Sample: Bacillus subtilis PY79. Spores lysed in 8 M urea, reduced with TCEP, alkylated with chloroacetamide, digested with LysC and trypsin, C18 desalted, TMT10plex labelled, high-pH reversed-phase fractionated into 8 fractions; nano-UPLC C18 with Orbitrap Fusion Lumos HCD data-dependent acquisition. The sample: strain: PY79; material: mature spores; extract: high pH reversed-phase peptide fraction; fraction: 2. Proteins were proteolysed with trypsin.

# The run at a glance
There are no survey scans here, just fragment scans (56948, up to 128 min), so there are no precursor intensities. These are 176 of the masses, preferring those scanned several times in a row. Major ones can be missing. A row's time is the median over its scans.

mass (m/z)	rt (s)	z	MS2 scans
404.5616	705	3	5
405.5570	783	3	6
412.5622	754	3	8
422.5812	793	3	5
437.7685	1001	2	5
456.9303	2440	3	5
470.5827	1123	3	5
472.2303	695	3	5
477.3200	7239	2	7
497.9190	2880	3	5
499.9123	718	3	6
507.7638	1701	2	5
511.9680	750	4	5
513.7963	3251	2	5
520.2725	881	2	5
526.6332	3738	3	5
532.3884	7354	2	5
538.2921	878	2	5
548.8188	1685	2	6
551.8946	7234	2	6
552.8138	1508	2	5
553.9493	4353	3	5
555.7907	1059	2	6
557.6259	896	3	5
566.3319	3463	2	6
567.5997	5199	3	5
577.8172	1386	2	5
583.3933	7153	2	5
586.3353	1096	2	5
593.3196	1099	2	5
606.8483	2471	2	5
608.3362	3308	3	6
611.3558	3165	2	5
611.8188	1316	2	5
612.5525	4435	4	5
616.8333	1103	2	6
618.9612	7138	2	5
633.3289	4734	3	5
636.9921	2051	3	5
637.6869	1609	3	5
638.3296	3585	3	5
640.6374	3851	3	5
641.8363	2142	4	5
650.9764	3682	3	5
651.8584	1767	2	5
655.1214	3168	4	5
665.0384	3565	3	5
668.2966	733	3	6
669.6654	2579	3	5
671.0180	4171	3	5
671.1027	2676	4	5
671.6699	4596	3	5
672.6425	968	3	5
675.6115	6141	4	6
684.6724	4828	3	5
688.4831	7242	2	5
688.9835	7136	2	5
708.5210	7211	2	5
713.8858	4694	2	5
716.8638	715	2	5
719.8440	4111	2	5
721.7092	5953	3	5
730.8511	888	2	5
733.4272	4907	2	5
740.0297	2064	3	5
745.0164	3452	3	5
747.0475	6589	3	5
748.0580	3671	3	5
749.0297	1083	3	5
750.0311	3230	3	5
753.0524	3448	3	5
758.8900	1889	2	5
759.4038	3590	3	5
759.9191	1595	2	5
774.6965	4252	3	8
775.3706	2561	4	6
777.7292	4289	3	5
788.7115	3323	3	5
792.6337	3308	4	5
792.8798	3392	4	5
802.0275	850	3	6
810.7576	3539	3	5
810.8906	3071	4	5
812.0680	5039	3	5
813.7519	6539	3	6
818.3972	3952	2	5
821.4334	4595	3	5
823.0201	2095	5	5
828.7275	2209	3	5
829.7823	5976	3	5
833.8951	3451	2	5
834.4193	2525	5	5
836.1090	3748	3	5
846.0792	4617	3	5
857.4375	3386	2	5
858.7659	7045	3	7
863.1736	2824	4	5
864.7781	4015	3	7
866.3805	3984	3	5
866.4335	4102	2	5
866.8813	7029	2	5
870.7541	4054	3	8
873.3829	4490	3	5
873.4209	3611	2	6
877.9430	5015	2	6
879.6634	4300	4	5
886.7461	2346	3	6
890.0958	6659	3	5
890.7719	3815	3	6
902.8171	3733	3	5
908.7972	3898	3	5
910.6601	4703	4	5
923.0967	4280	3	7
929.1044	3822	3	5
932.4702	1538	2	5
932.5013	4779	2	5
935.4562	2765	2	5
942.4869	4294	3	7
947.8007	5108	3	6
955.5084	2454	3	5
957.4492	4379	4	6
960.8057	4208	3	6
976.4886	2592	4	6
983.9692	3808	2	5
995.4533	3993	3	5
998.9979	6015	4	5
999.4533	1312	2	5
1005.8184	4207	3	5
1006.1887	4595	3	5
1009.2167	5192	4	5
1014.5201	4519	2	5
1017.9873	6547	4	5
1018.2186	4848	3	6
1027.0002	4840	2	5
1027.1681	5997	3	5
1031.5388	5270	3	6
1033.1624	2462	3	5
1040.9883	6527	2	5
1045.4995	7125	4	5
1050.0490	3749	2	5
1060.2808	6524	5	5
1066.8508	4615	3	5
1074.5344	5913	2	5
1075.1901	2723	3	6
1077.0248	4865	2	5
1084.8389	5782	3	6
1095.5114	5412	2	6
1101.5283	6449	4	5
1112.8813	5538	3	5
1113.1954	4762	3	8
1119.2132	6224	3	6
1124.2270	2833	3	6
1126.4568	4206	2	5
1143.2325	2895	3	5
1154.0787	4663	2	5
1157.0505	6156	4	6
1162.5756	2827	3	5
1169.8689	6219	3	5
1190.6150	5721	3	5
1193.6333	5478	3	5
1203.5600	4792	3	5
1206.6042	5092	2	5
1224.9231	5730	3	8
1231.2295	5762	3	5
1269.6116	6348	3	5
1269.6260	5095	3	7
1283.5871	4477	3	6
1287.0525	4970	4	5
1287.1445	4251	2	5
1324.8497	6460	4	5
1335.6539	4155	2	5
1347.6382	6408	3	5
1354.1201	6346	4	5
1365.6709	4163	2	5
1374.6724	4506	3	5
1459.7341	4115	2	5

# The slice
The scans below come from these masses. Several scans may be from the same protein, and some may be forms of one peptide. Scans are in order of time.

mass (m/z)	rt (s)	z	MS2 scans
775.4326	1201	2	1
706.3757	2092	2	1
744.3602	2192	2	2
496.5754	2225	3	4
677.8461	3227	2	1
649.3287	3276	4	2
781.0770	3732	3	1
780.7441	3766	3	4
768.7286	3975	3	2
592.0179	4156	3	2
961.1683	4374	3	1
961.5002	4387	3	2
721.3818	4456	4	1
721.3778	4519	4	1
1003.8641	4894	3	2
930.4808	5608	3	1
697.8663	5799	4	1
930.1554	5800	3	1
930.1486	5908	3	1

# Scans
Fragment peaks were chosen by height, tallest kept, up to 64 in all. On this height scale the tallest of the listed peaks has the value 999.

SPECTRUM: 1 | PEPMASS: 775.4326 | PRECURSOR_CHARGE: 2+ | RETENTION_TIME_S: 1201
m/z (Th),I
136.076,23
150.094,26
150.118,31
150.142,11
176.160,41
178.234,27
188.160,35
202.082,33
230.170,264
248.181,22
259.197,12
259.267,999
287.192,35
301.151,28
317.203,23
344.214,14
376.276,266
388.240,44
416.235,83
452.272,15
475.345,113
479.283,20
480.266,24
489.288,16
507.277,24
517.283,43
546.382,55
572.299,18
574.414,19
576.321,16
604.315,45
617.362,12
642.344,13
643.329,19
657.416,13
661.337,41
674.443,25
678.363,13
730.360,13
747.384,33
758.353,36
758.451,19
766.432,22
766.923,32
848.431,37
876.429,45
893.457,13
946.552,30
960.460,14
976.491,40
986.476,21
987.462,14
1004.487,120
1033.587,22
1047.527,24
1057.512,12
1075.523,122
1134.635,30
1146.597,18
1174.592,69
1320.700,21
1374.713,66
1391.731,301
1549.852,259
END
Peptide call: (tmt)-GETSGNTQAVK(tmt) - almost certain, 99%
From: Histidine biosynthesis bifunctional protein HisIE (hisI, O34912)
Peak assignments:
230.17  tag ion
259.20  a1
287.19  b1
301.15  internal TQA
376.28  y1
416.24  b2
475.35  y2
489.29  a3
517.28  b3
546.38  y3
576.32  a4
604.32  b4
643.33  b5-H2O
657.42  y4-NH3
661.34  b5
674.44  y4
758.35  b6-NH3
766.43  prec-H2O^2
766.92  prec-NH3^2
848.43  a7
876.43  b7
946.55  y7
976.49  a8
986.48  b8-H2O
987.46  b8-NH3
1004.49  b8
1033.59  y8
1047.53  a9
1057.51  b9-H2O
1075.52  b9
1134.64  y9
1146.60  a10
1174.59  b10
1549.85  prec

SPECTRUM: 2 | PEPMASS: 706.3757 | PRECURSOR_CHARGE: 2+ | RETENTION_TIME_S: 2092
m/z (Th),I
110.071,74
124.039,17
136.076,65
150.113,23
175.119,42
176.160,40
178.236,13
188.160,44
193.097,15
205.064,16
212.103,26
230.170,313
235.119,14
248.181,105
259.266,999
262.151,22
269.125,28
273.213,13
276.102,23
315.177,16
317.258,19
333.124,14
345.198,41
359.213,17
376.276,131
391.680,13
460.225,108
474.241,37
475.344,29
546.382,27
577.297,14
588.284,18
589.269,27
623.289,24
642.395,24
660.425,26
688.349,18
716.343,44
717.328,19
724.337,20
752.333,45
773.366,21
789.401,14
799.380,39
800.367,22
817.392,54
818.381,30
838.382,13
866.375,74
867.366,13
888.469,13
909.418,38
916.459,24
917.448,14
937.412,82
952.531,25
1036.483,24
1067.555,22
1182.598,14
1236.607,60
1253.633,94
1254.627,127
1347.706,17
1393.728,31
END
Peptide call: (tmt)-DDYENAVK(tmt) - almost certain, 99%
From: Putative aminopeptidase YsdC (ysdC, P94521)
Peak assignments:
136.08  imm Y
230.17  tag ion
345.20  b1
376.28  y1
460.23  b2
475.34  y2
546.38  y3
623.29  b3
660.43  y4
724.34  a4
752.33  b4
838.38  a5
866.38  b5
909.42  a6
937.41  b6
952.53  y6
1036.48  b7
1067.56  y7

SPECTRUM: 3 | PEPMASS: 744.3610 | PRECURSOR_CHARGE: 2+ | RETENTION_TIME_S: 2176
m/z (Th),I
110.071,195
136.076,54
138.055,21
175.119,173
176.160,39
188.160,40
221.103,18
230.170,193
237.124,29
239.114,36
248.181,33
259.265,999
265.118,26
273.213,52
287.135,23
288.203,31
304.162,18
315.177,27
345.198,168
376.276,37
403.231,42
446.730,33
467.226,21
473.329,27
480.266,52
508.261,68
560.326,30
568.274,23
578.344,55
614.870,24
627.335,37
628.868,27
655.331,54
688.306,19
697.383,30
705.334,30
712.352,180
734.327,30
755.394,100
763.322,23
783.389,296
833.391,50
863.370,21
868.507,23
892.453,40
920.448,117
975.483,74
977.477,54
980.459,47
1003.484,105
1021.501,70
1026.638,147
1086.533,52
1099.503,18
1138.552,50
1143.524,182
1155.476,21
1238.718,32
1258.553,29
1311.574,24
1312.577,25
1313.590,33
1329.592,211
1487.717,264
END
Peptide call: (tmt)-DYFGAHTYER - almost certain, 99%
From: 6-phosphogluconate dehydrogenase, NADP(+)-dependent, decarboxylating (gndA, P80859) (or a close relative)
Peak assignments:
110.07  imm H
136.08  imm Y
175.12  y1
230.17  tag ion
287.14  y2-NH3
304.16  y2
345.20  b1
467.23  y3
480.27  a2
508.26  b2
568.27  y4
627.34  a3
655.33  b3
688.31  y5-NH3
705.33  y5
712.35  b4
755.39  a5
783.39  b5
833.39  y7
892.45  a6
920.45  b6
980.46  y8
1003.48  b7-H2O
1021.50  b7
1143.52  y9
1487.72  prec

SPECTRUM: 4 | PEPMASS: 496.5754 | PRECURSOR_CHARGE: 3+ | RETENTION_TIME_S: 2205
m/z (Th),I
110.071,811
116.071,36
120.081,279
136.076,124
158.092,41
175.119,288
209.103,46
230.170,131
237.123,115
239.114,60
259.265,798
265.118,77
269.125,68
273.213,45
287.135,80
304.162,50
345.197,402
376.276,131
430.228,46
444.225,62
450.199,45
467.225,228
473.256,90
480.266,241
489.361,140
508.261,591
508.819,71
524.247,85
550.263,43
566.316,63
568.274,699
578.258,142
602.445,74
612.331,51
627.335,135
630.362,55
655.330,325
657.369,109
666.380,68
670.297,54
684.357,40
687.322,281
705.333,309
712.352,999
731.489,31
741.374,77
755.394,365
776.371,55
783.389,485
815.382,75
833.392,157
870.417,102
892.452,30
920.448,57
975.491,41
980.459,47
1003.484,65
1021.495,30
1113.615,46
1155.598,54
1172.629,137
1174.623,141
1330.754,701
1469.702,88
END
Same neutral mass as scan 3, at another charge and at about the same time. Shared peaks include that scan's b7, y1, y2, y3, y4, y5, y7 and y8.
Peptide call: (tmt)-DYFGAHTYER - almost certain, 99%
From: 6-phosphogluconate dehydrogenase, NADP(+)-dependent, decarboxylating (gndA, P80859) (or a close relative)
Peak assignments:
110.07  imm H
120.08  imm F
136.08  imm Y
158.09  y1-NH3
175.12  y1
209.10  internal AH
230.17  tag ion
237.12  internal TY-CO
239.11  internal HT
265.12  internal TY
287.14  y2-NH3
304.16  y2
345.20  b1
450.20  y3-NH3
467.23  y3
480.27  a2
508.26  b2
550.26  y4-H2O
568.27  y4
627.34  a3
655.33  b3
684.36  a4
687.32  y5-H2O
705.33  y5
712.35  b4
755.39  a5
776.37  y6
783.39  b5
815.38  y7-H2O
833.39  y7
892.45  a6
920.45  b6
980.46  y8
1003.48  b7-H2O
1021.50  b7
Further peaks fit a co-eluting peptide: (tmt)-GADREELLK(tmt) [z=3] - y1 376.28, b3 473.26, y2 489.36, y3 602.45, y4 731.49, b8 1113.62

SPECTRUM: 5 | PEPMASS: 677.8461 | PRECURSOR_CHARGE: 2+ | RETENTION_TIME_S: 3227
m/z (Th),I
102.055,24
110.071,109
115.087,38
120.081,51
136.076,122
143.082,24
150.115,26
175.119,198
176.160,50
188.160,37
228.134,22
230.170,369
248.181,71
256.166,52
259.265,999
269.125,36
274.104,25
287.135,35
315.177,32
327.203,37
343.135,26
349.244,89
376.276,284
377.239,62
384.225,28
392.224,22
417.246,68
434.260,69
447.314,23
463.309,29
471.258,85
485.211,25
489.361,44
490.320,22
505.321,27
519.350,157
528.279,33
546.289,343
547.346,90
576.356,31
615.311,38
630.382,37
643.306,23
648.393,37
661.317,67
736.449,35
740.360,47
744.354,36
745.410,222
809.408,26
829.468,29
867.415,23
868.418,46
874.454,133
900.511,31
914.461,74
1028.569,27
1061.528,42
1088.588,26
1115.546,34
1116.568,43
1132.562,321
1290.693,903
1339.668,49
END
Peptide call: (tmt)-FGIM(ox)N(deam)ELER - almost certain, 99%
From: Histidine biosynthesis bifunctional protein HisIE (hisI, O34912)
Peak assignments:
102.06  imm E
120.08  imm F
175.12  y1
230.17  tag ion
287.14  y2-NH3
349.24  a1
377.24  b1
417.25  y3
434.26  b2
519.35  a3
528.28  y4-H2O
546.29  y4
547.35  b3
630.38  b4-CH4SO
643.31  y5-H2O
661.32  y5
744.35  y6-CH4SO
745.41  b5-CH4SO
809.41  b5
874.45  b6-CH4SO
914.46  y8-CH4SO

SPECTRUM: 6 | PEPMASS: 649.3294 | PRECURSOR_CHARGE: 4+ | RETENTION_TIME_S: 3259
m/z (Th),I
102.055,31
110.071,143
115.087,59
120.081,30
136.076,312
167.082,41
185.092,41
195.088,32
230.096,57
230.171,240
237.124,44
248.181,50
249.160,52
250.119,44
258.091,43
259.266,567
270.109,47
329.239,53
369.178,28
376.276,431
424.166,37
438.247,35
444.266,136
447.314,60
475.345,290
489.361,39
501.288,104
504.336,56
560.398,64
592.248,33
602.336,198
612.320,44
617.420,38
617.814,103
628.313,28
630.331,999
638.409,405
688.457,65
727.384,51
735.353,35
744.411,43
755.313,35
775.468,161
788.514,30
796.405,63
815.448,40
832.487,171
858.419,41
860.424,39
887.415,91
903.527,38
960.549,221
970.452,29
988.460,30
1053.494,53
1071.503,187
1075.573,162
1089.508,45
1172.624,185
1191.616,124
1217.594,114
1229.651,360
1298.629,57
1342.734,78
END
Peptide call: (tmt)-VDGEPC(cam)TTYIGPDGAGHYVK(tmt) - almost certain, 99%
From: 6-phosphogluconate dehydrogenase, NADP(+)-dependent, decarboxylating (gndA, P80859)
Peak assignments:
102.06  imm E
110.07  imm H
136.08  imm Y
195.09  internal GH
230.10  internal PC(cam)-CO
230.17  tag ion
258.09  internal PC(cam)
270.11  internal GPD
329.24  b1
376.28  y1
444.27  b2
475.35  y2
501.29  b3
602.34  a4
612.32  b4-H2O
630.33  b4
638.41  y3
727.38  b5
775.47  y4
832.49  y5
887.42  b6
903.53  y6
960.55  y7
970.45  b7-H2O
988.46  b7
1071.50  b8-H2O
1075.57  y8
1089.51  b8
1172.62  y9
1229.65  y10
1342.73  y11

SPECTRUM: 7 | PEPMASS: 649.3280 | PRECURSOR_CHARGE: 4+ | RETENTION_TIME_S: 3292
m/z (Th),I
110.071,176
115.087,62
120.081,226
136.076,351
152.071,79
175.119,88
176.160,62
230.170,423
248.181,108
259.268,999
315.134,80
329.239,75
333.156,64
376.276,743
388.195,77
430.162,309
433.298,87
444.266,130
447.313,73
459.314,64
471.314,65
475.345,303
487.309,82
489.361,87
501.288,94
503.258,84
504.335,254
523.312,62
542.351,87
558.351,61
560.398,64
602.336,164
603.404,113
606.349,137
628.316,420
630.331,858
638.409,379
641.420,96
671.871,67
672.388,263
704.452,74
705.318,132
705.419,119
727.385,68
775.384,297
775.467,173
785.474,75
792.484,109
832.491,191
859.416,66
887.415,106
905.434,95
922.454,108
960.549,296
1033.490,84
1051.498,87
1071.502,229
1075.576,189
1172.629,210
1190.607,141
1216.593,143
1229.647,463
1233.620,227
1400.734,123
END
The same precursor as scan 6. The peaks in common include scan 6's y2, y3, y4, y5, y7, y8, y9 and y10.
Peptide call: (tmt)-VDGEPC(cam)TTYIGPDGAGHYVK(tmt) - almost certain, 99%
From: 6-phosphogluconate dehydrogenase, NADP(+)-dependent, decarboxylating (gndA, P80859)
Peak assignments:
110.07  imm H
136.08  imm Y
230.17  tag ion
329.24  b1
376.28  y1
444.27  b2
475.35  y2
501.29  b3
602.34  a4
630.33  b4
638.41  y3
671.87  y11^2
727.39  b5
775.47  y4
832.49  y5
859.42  a6
887.42  b6
960.55  y7
1071.50  b8-H2O
1075.58  y8
1172.63  y9
1229.65  y10

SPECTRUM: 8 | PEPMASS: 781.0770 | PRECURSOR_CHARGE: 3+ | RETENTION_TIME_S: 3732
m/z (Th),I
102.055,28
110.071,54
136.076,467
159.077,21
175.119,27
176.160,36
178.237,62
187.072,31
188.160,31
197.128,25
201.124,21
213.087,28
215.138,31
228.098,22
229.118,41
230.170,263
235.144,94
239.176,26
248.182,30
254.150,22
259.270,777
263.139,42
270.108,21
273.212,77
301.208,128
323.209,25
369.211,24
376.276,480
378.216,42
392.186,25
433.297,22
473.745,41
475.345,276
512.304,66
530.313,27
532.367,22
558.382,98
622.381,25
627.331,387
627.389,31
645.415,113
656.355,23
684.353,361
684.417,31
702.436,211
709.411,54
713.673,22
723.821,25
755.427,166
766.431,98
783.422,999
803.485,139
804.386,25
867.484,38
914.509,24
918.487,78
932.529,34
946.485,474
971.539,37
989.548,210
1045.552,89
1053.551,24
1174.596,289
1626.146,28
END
Peptide call: (tmt)-APNN(deam)GVYVEIGETGSM(ox)VK(tmt) via the M+1 peak - more likely than not, 70%
From: Uncharacterized protein YjzC (yjzC, O34585), if the peptide is right
Peak assignments:
102.06  imm E
136.08  imm Y
159.08  internal TG
187.07  internal GE
201.12  internal VE-CO
229.12  internal VE
230.17  tag ion
235.14  internal VY-CO
263.14  internal VY
273.21  a1
301.21  b1
376.28  y1
475.35  y2
512.30  b3
558.38  y3-CH4SO
622.38  y3
627.33  b4
645.42  y4-CH4SO
656.36  a5
684.35  b5
702.44  y5-CH4SO
709.41  y4
755.43  a6
766.43  y5
783.42  b6
803.49  y6-CH4SO
867.48  y6
918.49  a7
932.53  y7-CH4SO
946.49  b7
989.55  y8-CH4SO
1045.55  b8
1053.55  y8
1174.60  b9

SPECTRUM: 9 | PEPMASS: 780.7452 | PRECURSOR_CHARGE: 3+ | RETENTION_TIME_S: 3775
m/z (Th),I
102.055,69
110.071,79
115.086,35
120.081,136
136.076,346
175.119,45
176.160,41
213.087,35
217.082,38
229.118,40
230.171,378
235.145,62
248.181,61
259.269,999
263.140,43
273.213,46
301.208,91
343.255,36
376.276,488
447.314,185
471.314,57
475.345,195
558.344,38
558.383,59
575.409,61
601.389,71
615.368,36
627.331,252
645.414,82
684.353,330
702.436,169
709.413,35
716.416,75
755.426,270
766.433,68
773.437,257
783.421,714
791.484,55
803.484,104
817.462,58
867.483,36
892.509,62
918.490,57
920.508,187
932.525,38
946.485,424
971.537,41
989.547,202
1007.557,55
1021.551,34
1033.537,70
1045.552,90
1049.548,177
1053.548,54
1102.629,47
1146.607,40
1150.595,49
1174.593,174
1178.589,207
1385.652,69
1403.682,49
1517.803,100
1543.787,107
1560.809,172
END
Peptide call: (tmt)-APNN(deam)GVYVEIGETGSM(ox)VK(tmt) - highly likely, 90%; or (tmt)-APN(deam)NGVYVEIGETGSM(ox)VK(tmt) - less likely, 10%
The fragments leave the site open.
From: Uncharacterized protein YjzC (yjzC, O34585)
Peak assignments, taking the likeliest candidate:
102.06  imm E
136.08  imm Y
230.17  tag ion
273.21  a1
301.21  b1
376.28  y1
475.35  y2
558.38  y3-CH4SO
627.33  b4
645.41  y4-CH4SO
684.35  b5
702.44  y5-CH4SO
709.41  y4
755.43  a6
766.43  y5
783.42  b6
803.48  y6-CH4SO
867.48  y6
918.49  a7
932.53  y7-CH4SO
946.49  b7
989.55  y8-CH4SO
1045.55  b8
1053.55  y8
1102.63  y9-CH4SO
1146.61  a9
1174.59  b9

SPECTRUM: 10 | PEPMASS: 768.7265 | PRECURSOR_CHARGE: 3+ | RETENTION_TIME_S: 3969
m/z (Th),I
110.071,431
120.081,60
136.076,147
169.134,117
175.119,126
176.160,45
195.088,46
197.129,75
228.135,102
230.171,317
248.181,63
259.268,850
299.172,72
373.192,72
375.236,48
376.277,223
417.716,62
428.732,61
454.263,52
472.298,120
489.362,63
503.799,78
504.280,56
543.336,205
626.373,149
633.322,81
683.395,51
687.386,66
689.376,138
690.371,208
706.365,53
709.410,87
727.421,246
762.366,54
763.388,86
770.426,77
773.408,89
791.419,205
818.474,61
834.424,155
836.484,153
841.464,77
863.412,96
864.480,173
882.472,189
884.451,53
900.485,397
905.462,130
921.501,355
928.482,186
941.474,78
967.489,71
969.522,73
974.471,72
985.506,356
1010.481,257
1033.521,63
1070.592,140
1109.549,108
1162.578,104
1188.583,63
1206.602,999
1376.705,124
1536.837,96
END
Peptide call: (tmt)-LEAM(ox)THGIPVFTEEETVR - almost certain, 99%
From: Carbamoyl phosphate synthase arginine-specific large chain (carB, P18185)
Peak assignments:
110.07  imm H
120.08  imm F
169.13  internal PV-CO
175.12  y1
195.09  internal HG
197.13  internal PV
230.17  tag ion
375.24  y3
472.30  b2
504.28  y4
543.34  b3
626.37  b4-CH4SO
633.32  y5
690.37  b4
727.42  b5-CH4SO
762.37  y6
773.41  b5-H2O
791.42  b5
863.41  y7
864.48  b6-CH4SO
900.49  a6
921.50  b7-CH4SO
928.48  b6
967.49  b7-H2O
985.51  b7
1010.48  y8
1109.55  y9
1188.58  y10-H2O
1206.60  y10
1376.71  y12

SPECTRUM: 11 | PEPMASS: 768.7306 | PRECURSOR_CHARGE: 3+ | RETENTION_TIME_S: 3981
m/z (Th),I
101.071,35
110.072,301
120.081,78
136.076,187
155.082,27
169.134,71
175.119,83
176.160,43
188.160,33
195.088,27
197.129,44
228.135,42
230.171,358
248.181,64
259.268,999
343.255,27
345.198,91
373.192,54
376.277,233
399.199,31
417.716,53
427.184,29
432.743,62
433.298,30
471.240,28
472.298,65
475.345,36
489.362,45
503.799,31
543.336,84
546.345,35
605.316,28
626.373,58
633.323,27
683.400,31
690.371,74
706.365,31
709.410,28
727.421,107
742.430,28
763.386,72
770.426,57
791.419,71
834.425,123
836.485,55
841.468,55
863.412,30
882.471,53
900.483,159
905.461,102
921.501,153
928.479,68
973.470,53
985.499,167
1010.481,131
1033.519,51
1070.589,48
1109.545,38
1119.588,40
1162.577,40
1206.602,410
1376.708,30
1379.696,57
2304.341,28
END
The same precursor as scan 10 and at about the same time. Shared peaks include that scan's b7, y1, y5, y7, y8, y9, y10 and y12.
Peptide call: (tmt)-LEAM(ox)THGIPVFTEEETVR - almost certain, 99%
From: Carbamoyl phosphate synthase arginine-specific large chain (carB, P18185)
Peak assignments:
110.07  imm H
120.08  imm F
175.12  y1
230.17  tag ion
343.26  b1
472.30  b2
543.34  b3
626.37  b4-CH4SO
633.32  y5
690.37  b4
727.42  b5-CH4SO
791.42  b5
863.41  y7
900.48  a6
921.50  b7-CH4SO
928.48  b6
985.50  b7
1010.48  y8
1109.55  y9
1206.60  y10
1376.71  y12

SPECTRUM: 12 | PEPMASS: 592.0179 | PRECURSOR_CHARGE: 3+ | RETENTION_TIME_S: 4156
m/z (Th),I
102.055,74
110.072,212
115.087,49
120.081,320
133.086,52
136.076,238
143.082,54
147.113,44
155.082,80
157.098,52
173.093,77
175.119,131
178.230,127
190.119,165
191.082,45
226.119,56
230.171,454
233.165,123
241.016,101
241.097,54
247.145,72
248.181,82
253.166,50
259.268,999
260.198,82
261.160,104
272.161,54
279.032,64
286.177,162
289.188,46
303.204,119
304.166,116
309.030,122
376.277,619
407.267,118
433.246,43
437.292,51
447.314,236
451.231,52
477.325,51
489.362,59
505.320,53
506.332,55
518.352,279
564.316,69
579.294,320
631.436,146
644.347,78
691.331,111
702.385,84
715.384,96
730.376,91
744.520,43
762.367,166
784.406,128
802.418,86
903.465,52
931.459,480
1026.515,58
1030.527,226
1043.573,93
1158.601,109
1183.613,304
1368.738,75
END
Peptide call: (tmt)-VGEEASEVIIAAK(tmt) - almost certain, 99%
From: Histidine biosynthesis bifunctional protein HisIE (hisI, O34912)
Peak assignments:
102.06  imm E
230.17  tag ion
376.28  y1
447.31  y2
518.35  y3
631.44  y4
644.35  b4
715.38  b5
744.52  y5
784.41  b6-H2O
802.42  b6
903.47  a7
931.46  b7
1030.53  b8

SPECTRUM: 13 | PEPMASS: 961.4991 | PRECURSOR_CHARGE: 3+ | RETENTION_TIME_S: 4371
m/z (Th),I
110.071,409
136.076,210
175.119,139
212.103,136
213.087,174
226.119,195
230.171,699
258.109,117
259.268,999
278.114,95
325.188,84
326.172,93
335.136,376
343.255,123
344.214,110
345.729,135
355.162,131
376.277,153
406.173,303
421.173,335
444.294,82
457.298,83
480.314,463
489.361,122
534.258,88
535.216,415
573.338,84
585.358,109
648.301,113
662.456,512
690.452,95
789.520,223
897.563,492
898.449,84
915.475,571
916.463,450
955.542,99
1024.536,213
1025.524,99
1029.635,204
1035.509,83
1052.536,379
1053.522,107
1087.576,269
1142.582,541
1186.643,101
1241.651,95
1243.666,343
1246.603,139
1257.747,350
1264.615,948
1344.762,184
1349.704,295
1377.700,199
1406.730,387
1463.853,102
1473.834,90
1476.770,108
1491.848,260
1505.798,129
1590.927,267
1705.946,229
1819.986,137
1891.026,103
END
Peptide call: (tmt)-NLQNTDHPN(deam)IVYGVGTVQEEVGLR - highly likely, 95%
From: Putative aminopeptidase YsdC (ysdC, P94521)
Peak assignments:
110.07  imm H
136.08  imm Y
175.12  y1
230.17  tag ion
326.17  internal PN(deam)I
344.21  b1
444.29  y4
457.30  b2
573.34  y5
585.36  b3
915.48  b6
1024.54  a7
1035.51  b7-NH3
1052.54  b7
1087.58  y10
1186.64  y11
1243.67  y12
1246.60  b9-H2O
1264.62  b9
1349.70  a10
1377.70  b10
1406.73  y13
1476.77  b11
1505.80  y14

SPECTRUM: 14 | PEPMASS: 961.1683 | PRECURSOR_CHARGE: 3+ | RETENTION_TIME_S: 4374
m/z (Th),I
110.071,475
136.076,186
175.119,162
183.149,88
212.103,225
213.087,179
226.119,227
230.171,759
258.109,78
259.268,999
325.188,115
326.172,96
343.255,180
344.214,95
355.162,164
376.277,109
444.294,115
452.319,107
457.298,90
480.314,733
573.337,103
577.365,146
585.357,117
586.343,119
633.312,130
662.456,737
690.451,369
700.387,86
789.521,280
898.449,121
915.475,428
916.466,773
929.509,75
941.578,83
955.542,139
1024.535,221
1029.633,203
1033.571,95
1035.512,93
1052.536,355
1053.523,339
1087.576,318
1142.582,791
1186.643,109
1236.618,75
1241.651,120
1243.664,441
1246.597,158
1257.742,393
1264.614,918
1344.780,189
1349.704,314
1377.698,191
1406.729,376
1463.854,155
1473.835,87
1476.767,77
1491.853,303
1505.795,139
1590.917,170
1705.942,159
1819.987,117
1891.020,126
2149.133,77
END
Compared with scan 13, this peptide measures about 0.99 Da lighter. Shared peaks include that scan's y1, y4, y5, y10, y11, y12, y13 and y14.
Peptide call: (tmt)-NLQNTDHPNIVYGVGTVQEEVGLR - almost certain, 99%
From: Putative aminopeptidase YsdC (ysdC, P94521)
Peak assignments:
110.07  imm H
136.08  imm Y
175.12  y1
230.17  tag ion
325.19  internal PNI
344.21  b1
444.29  y4
457.30  b2
573.34  y5
585.36  b3
898.45  b6-NH3
915.48  b6
929.51  y8
1024.54  a7
1035.51  b7-NH3
1052.54  b7
1087.58  y10
1186.64  y11
1243.66  y12
1246.60  b9-NH3
1406.73  y13
1505.80  y14

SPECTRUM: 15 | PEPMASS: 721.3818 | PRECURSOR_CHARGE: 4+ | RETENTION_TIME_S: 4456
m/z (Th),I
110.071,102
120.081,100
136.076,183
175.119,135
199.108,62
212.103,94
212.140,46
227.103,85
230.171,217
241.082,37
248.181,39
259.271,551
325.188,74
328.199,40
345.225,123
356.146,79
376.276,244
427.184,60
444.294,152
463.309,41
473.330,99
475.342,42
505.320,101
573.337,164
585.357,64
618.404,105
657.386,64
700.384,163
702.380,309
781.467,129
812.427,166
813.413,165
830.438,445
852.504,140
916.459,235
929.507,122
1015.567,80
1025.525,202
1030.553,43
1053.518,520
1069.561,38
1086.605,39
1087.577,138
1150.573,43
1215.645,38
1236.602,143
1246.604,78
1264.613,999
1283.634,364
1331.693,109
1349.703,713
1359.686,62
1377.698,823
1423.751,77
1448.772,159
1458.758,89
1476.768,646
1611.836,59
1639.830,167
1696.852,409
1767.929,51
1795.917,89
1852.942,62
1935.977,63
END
Same neutral mass as scan 13, at another charge. A modification may sit on another residue here, which would move the fragments between the two sites. The peaks in common include scan 13's b3, b9, b10, b11, y1, y4, y5 and y10.
Peptide call: (tmt)-NLQN(deam)TDHPNIVYGVGTVQEEVGLR - highly likely, 85%
From: Putative aminopeptidase YsdC (ysdC, P94521)
Peak assignments:
110.07  imm H
136.08  imm Y
175.12  y1
212.10  internal PN
230.17  tag ion
325.19  internal PNI
328.20  y3-NH3
345.23  y3
444.29  y4
573.34  y5
585.36  b3
700.38  b4
702.38  y6
812.43  y7-H2O
813.41  y7-NH3
830.44  y7
916.46  b6
929.51  y8
1025.53  a7
1030.55  y9
1053.52  b7
1069.56  y10-H2O
1087.58  y10
1150.57  b8
1246.60  b9-H2O
1264.61  b9
1349.70  a10
1359.69  b10-H2O
1377.70  b10
1448.77  a11
1458.76  b11-H2O
1476.77  b11
1611.84  a12
1639.83  b12
1696.85  b13
1767.93  a14
1795.92  b14
1852.94  b15
1935.98  b16-H2O

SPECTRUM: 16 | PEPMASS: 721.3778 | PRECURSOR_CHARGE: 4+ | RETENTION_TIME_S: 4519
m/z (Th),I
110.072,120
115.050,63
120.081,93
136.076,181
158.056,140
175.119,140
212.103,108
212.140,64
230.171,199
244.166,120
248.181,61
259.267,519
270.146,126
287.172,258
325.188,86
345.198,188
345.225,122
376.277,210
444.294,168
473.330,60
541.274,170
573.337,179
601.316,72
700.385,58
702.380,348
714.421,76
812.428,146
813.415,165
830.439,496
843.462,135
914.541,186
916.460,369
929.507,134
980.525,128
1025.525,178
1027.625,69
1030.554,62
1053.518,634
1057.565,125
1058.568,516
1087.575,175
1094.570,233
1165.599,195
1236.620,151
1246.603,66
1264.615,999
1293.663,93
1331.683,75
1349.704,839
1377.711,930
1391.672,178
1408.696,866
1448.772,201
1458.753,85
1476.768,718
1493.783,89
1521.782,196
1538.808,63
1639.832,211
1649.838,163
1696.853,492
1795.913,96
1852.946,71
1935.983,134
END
Same neutral mass as scan 13, in a different charge state, but 2 min later. A modification may sit on another residue here, which would move the fragments between the two sites. Shared peaks include that scan's b9, b10, b11, y1, y4, y5 and y10.
Peptide call: (tmt)-N(deam)LQNTDHPNIVYGVGTVQEEVGLR - almost certain, 98%
From: Putative aminopeptidase YsdC (ysdC, P94521)
Peak assignments:
110.07  imm H
136.08  imm Y
175.12  y1
212.10  internal PN
230.17  tag ion
287.17  y5^2
325.19  internal PNI
345.20  b1
345.23  y3
444.29  y4
573.34  y5
700.39  b4
702.38  y6
812.43  y7-H2O
813.42  y7-NH3
830.44  y7
916.46  b6
929.51  y8
1025.53  a7
1030.55  y9
1053.52  b7
1087.58  y10
1236.62  a9
1246.60  b9-H2O
1264.62  b9
1349.70  a10
1377.71  b10
1448.77  a11
1458.75  b11-H2O
1476.77  b11
1639.83  b12
1696.85  b13
1795.91  b14
1852.95  b15
1935.98  b16-H2O

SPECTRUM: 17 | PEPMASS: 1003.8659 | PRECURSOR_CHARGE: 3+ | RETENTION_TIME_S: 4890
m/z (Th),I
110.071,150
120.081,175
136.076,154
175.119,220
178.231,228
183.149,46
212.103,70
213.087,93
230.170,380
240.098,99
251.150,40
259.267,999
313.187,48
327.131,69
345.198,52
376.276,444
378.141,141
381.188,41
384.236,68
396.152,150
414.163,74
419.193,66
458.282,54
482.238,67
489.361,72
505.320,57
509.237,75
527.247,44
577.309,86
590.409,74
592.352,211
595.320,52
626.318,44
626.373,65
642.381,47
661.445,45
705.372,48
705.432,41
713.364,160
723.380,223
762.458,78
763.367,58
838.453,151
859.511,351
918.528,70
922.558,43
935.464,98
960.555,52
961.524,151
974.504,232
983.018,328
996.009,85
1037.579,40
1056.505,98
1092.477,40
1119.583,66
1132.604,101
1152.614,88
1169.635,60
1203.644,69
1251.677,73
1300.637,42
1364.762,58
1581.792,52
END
Peptide call: TAAHTIQPDIAFGVDVGIAGDTPGISEK(tmt) - almost certain, 99%
From: Putative aminopeptidase YsdC (ysdC, P94521)
Peak assignments:
110.07  imm H
120.08  imm F
230.17  tag ion
376.28  y1
381.19  b4
419.19  internal FGVD
482.24  b5
505.32  y2
577.31  b6-H2O
592.35  y3
595.32  b6
705.37  b7-H2O
705.43  y4
723.38  b7
762.46  y5
859.51  y6
935.46  b9
960.56  y7
1119.58  b11
1132.60  y9
1203.64  y10

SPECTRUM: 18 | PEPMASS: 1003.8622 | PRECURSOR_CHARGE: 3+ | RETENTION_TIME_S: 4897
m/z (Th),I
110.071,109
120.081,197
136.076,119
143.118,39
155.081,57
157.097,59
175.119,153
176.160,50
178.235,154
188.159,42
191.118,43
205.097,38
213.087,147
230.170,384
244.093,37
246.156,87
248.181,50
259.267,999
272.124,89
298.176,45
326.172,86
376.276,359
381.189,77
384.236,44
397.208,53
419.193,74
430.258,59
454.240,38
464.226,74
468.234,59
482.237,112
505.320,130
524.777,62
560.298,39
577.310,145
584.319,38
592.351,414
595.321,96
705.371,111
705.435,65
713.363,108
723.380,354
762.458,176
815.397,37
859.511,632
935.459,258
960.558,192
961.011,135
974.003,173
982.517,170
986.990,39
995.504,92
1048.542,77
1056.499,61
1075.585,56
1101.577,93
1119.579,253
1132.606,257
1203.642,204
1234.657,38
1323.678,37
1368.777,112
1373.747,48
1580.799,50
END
The same precursor as scan 17 and at about the same time. The peaks in common include scan 17's y2, y3, y4, y5, y6, y7, y9 and y10.
Peptide call: TAAHTIQPDIAFGVDVGIAGDTPGISEK(tmt) - almost certain, 99%
From: Putative aminopeptidase YsdC (ysdC, P94521)
Peak assignments:
110.07  imm H
120.08  imm F
155.08  b2-H2O
157.10  internal GV
205.10  internal FG
213.09  internal PD
230.17  tag ion
244.09  internal AGD
272.12  internal GVD
326.17  internal PDI
376.28  y1
381.19  b4
397.21  internal PDIA
419.19  internal FGVD
430.26  y6^2
454.24  a5
464.23  b5-H2O
468.23  b9^2
482.24  b5
505.32  y2
524.78  b10^2
560.30  b11^2
577.31  b6-H2O
592.35  y3
595.32  b6
705.37  b7-H2O
705.44  y4
723.38  b7
762.46  y5
859.51  y6
935.46  b9
960.56  y7
1048.54  b10
1075.59  y8
1101.58  b11-H2O
1119.58  b11
1132.61  y9
1203.64  y10
1323.68  b13
1373.75  y12

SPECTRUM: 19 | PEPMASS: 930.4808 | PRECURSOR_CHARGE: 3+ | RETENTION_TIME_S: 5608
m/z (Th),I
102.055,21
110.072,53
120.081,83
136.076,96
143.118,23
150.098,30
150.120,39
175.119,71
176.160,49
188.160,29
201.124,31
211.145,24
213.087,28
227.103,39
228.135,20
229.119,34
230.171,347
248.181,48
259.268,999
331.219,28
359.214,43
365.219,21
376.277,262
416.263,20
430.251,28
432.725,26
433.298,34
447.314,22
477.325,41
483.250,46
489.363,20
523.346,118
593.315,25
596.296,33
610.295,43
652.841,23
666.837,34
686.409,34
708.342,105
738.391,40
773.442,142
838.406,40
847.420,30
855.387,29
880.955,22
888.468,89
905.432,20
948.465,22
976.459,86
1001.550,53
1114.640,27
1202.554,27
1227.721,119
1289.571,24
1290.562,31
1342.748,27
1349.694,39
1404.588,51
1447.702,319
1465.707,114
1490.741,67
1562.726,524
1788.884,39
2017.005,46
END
Peptide call: (tmt)-EAYDREPELDN(deam)LLLDSYFK(tmt) - almost certain, 99%
From: 6-phosphogluconate dehydrogenase, NADP(+)-dependent, decarboxylating (gndA, P80859)
Peak assignments:
102.06  imm E
120.08  imm F
136.08  imm Y
201.12  internal LD-CO
227.10  internal EP
229.12  internal LD
230.17  tag ion
331.22  a1
359.21  b1
376.28  y1
430.25  b2
432.73  b5^2
523.35  y2
593.32  b3
610.30  b8^2
666.84  b9^2
686.41  y3
708.34  b4
773.44  y4
838.41  b12^2
847.42  b5-NH3
888.47  y5
976.46  b6-NH3
1001.55  y6
1114.64  y7
1202.55  b8-NH3
1227.72  y8
1342.75  y9
1447.70  b10
1562.73  b11
1788.88  b13
2017.01  b15

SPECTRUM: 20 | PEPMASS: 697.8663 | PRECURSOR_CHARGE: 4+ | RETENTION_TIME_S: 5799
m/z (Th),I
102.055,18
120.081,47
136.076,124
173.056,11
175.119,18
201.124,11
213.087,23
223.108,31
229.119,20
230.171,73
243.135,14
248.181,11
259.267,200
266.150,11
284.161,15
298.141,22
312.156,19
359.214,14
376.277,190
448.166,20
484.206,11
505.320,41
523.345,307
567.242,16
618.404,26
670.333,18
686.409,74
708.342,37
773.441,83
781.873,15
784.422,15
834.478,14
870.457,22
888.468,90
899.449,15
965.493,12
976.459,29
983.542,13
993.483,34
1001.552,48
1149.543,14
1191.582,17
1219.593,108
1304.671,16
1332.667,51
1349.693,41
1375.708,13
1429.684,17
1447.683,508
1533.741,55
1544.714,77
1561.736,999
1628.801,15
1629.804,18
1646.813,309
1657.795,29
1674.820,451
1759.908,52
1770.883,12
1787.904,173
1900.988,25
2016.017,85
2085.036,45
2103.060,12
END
Against scan 19, the neutral mass is about 0.98 Da lighter. Recurring here: scan 19's b4, b10, y1, y2, y3, y4, y5 and y6. Moved by the same mass: that scan's b11 to 1561.74, b13 to 1787.90, b15 to 2016.02.
Peptide call: (tmt)-EAYDREPELDNLLLDSYFK(tmt) - almost certain, 99%
From: 6-phosphogluconate dehydrogenase, NADP(+)-dependent, decarboxylating (gndA, P80859)
Peak assignments:
102.06  imm E
120.08  imm F
136.08  imm Y
201.12  internal LD-CO
229.12  internal LD
230.17  tag ion
243.14  internal EL
359.21  b1
376.28  y1
523.35  y2
686.41  y3
708.34  b4
773.44  y4
870.46  y5-H2O
888.47  y5
965.49  a6
976.46  b6-NH3
983.54  y6-H2O
993.48  b6
1001.55  y6
1304.67  a9
1332.67  b9
1429.68  b10-H2O
1447.68  b10
1533.74  a11
1544.71  b11-NH3
1561.74  b11
1657.80  b12-NH3
1674.82  b12
1759.91  a13
1770.88  b13-NH3
1787.90  b13
1900.99  b14
2016.02  b15
2085.04  b16-H2O
2103.06  b16

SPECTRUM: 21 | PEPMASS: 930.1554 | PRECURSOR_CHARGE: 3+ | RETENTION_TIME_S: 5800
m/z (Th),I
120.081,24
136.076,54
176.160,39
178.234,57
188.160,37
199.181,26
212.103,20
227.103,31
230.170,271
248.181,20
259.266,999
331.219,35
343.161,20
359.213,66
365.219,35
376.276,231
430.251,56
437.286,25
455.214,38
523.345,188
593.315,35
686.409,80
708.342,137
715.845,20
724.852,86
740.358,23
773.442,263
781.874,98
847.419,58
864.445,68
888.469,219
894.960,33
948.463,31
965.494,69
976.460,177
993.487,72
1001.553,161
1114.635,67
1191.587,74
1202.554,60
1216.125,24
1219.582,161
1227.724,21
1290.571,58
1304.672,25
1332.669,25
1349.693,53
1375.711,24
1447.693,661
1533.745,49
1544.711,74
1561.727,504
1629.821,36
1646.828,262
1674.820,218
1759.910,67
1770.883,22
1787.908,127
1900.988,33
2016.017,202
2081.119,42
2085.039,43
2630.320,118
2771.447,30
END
The same neutral mass as scan 20, at another charge and at about the same time. Recurring here: scan 20's b14, b15, y1, y2, y3, y4, y5 and y6.
Peptide call: (tmt)-EAYDREPELDNLLLDSYFK(tmt) - almost certain, 99%
From: 6-phosphogluconate dehydrogenase, NADP(+)-dependent, decarboxylating (gndA, P80859)
Peak assignments:
120.08  imm F
136.08  imm Y
227.10  internal EP
230.17  tag ion
331.22  a1
343.16  internal LDN
359.21  b1
376.28  y1
430.25  b2
455.21  internal PELD
523.35  y2
593.32  b3
686.41  y3
708.34  b4
773.44  y4
847.42  b5-NH3
864.45  b5
888.47  y5
965.49  a6
976.46  b6-NH3
993.49  b6
1001.55  y6
1114.64  y7
1191.59  a8
1202.55  b8-NH3
1219.58  b8
1227.72  y8
1304.67  a9
1332.67  b9
1447.69  b10
1533.75  a11
1544.71  b11-NH3
1561.73  b11
1646.83  a12
1674.82  b12
1759.91  a13
1770.88  b13-NH3
1787.91  b13
1900.99  b14
2016.02  b15
2081.12  y15
2085.04  b16-H2O

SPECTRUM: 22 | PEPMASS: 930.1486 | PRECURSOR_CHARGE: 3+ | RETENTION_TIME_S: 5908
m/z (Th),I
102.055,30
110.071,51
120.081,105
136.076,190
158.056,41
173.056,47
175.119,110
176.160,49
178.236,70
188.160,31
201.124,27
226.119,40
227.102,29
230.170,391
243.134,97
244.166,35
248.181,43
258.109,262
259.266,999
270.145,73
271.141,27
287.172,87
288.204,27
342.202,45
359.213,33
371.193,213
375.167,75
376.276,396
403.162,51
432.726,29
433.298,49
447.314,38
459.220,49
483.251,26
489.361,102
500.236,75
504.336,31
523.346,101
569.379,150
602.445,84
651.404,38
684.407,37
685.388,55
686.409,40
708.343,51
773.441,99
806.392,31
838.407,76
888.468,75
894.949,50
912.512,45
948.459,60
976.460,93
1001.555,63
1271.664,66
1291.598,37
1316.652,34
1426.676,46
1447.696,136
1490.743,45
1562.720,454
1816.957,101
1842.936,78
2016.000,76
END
The same neutral mass as scan 20, in a different charge state, but 2 min later. Recurring here: that scan's b10, b15, y1, y2, y3, y4, y5 and y6.
Peptide call: (tmt)-EAYDREPELDNLLLDSYFK(tmt) - highly likely, 90%
From: 6-phosphogluconate dehydrogenase, NADP(+)-dependent, decarboxylating (gndA, P80859)
Peak assignments:
102.06  imm E
120.08  imm F
136.08  imm Y
230.17  tag ion
342.20  internal LLD
359.21  b1
376.28  y1
432.73  b5^2
523.35  y2
686.41  y3
708.34  b4
773.44  y4
888.47  y5
976.46  b6-NH3
1001.56  y6
1447.70  b10
2016.00  b15

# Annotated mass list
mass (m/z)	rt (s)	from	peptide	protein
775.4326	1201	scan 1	(tmt)-GETSGNTQAVK(tmt)	hisI
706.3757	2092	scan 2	(tmt)-DDYENAVK(tmt)	ysdC
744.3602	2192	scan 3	(tmt)-DYFGAHTYER	gndA (or a close relative)
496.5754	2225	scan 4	(tmt)-DYFGAHTYER	gndA (or a close relative)
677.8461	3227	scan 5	(tmt)-FGIM(ox)N(deam)ELER	hisI
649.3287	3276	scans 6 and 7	(tmt)-VDGEPC(cam)TTYIGPDGAGHYVK(tmt)	gndA
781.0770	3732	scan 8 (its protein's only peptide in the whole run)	(tmt)-APNN(deam)GVYVEIGETGSM(ox)VK(tmt) via the M+1 peak (uncertain)	yjzC, if the peptide is right (rests on one peptide)
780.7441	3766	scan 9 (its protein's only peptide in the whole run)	(tmt)-APNN(deam)GVYVEIGETGSM(ox)VK(tmt) (site uncertain)	yjzC (rests on one peptide)
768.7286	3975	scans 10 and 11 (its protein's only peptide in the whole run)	(tmt)-LEAM(ox)THGIPVFTEEETVR	carB (rests on one peptide)
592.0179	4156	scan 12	(tmt)-VGEEASEVIIAAK(tmt)	hisI
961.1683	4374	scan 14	(tmt)-NLQNTDHPNIVYGVGTVQEEVGLR	ysdC
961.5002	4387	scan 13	(tmt)-NLQNTDHPN(deam)IVYGVGTVQEEVGLR	ysdC
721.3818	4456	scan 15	(tmt)-NLQN(deam)TDHPNIVYGVGTVQEEVGLR	ysdC
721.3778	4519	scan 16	(tmt)-N(deam)LQNTDHPNIVYGVGTVQEEVGLR	ysdC
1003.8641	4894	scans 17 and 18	TAAHTIQPDIAFGVDVGIAGDTPGISEK(tmt)	ysdC
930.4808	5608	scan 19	(tmt)-EAYDREPELDN(deam)LLLDSYFK(tmt)	gndA
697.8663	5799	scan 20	(tmt)-EAYDREPELDNLLLDSYFK(tmt)	gndA
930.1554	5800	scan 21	(tmt)-EAYDREPELDNLLLDSYFK(tmt)	gndA
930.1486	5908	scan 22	(tmt)-EAYDREPELDNLLLDSYFK(tmt)	gndA

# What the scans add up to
- Scans 1, 5 and 12: 3 peptides of Histidine biosynthesis bifunctional protein HisIE (hisI, O34912). These scans cover residues 61-71, 114-122 and 152-164 of its 209 residues.
- Scans 2, 13, 14, 15, 16, 17 and 18: 3 peptides of Putative aminopeptidase YsdC (ysdC, P94521). These scans cover residues 196-219, 223-250 and 334-341 of its 361 residues.
- Scans 3, 4, 6, 7, 19, 20, 21 and 22: 3 peptides of 6-phosphogluconate dehydrogenase, NADP(+)-dependent, decarboxylating (gndA, P80859). These scans cover residues 163-182, 377-395 and 447-456 of its 469 residues. 1 of the peptides could also come from a close relative.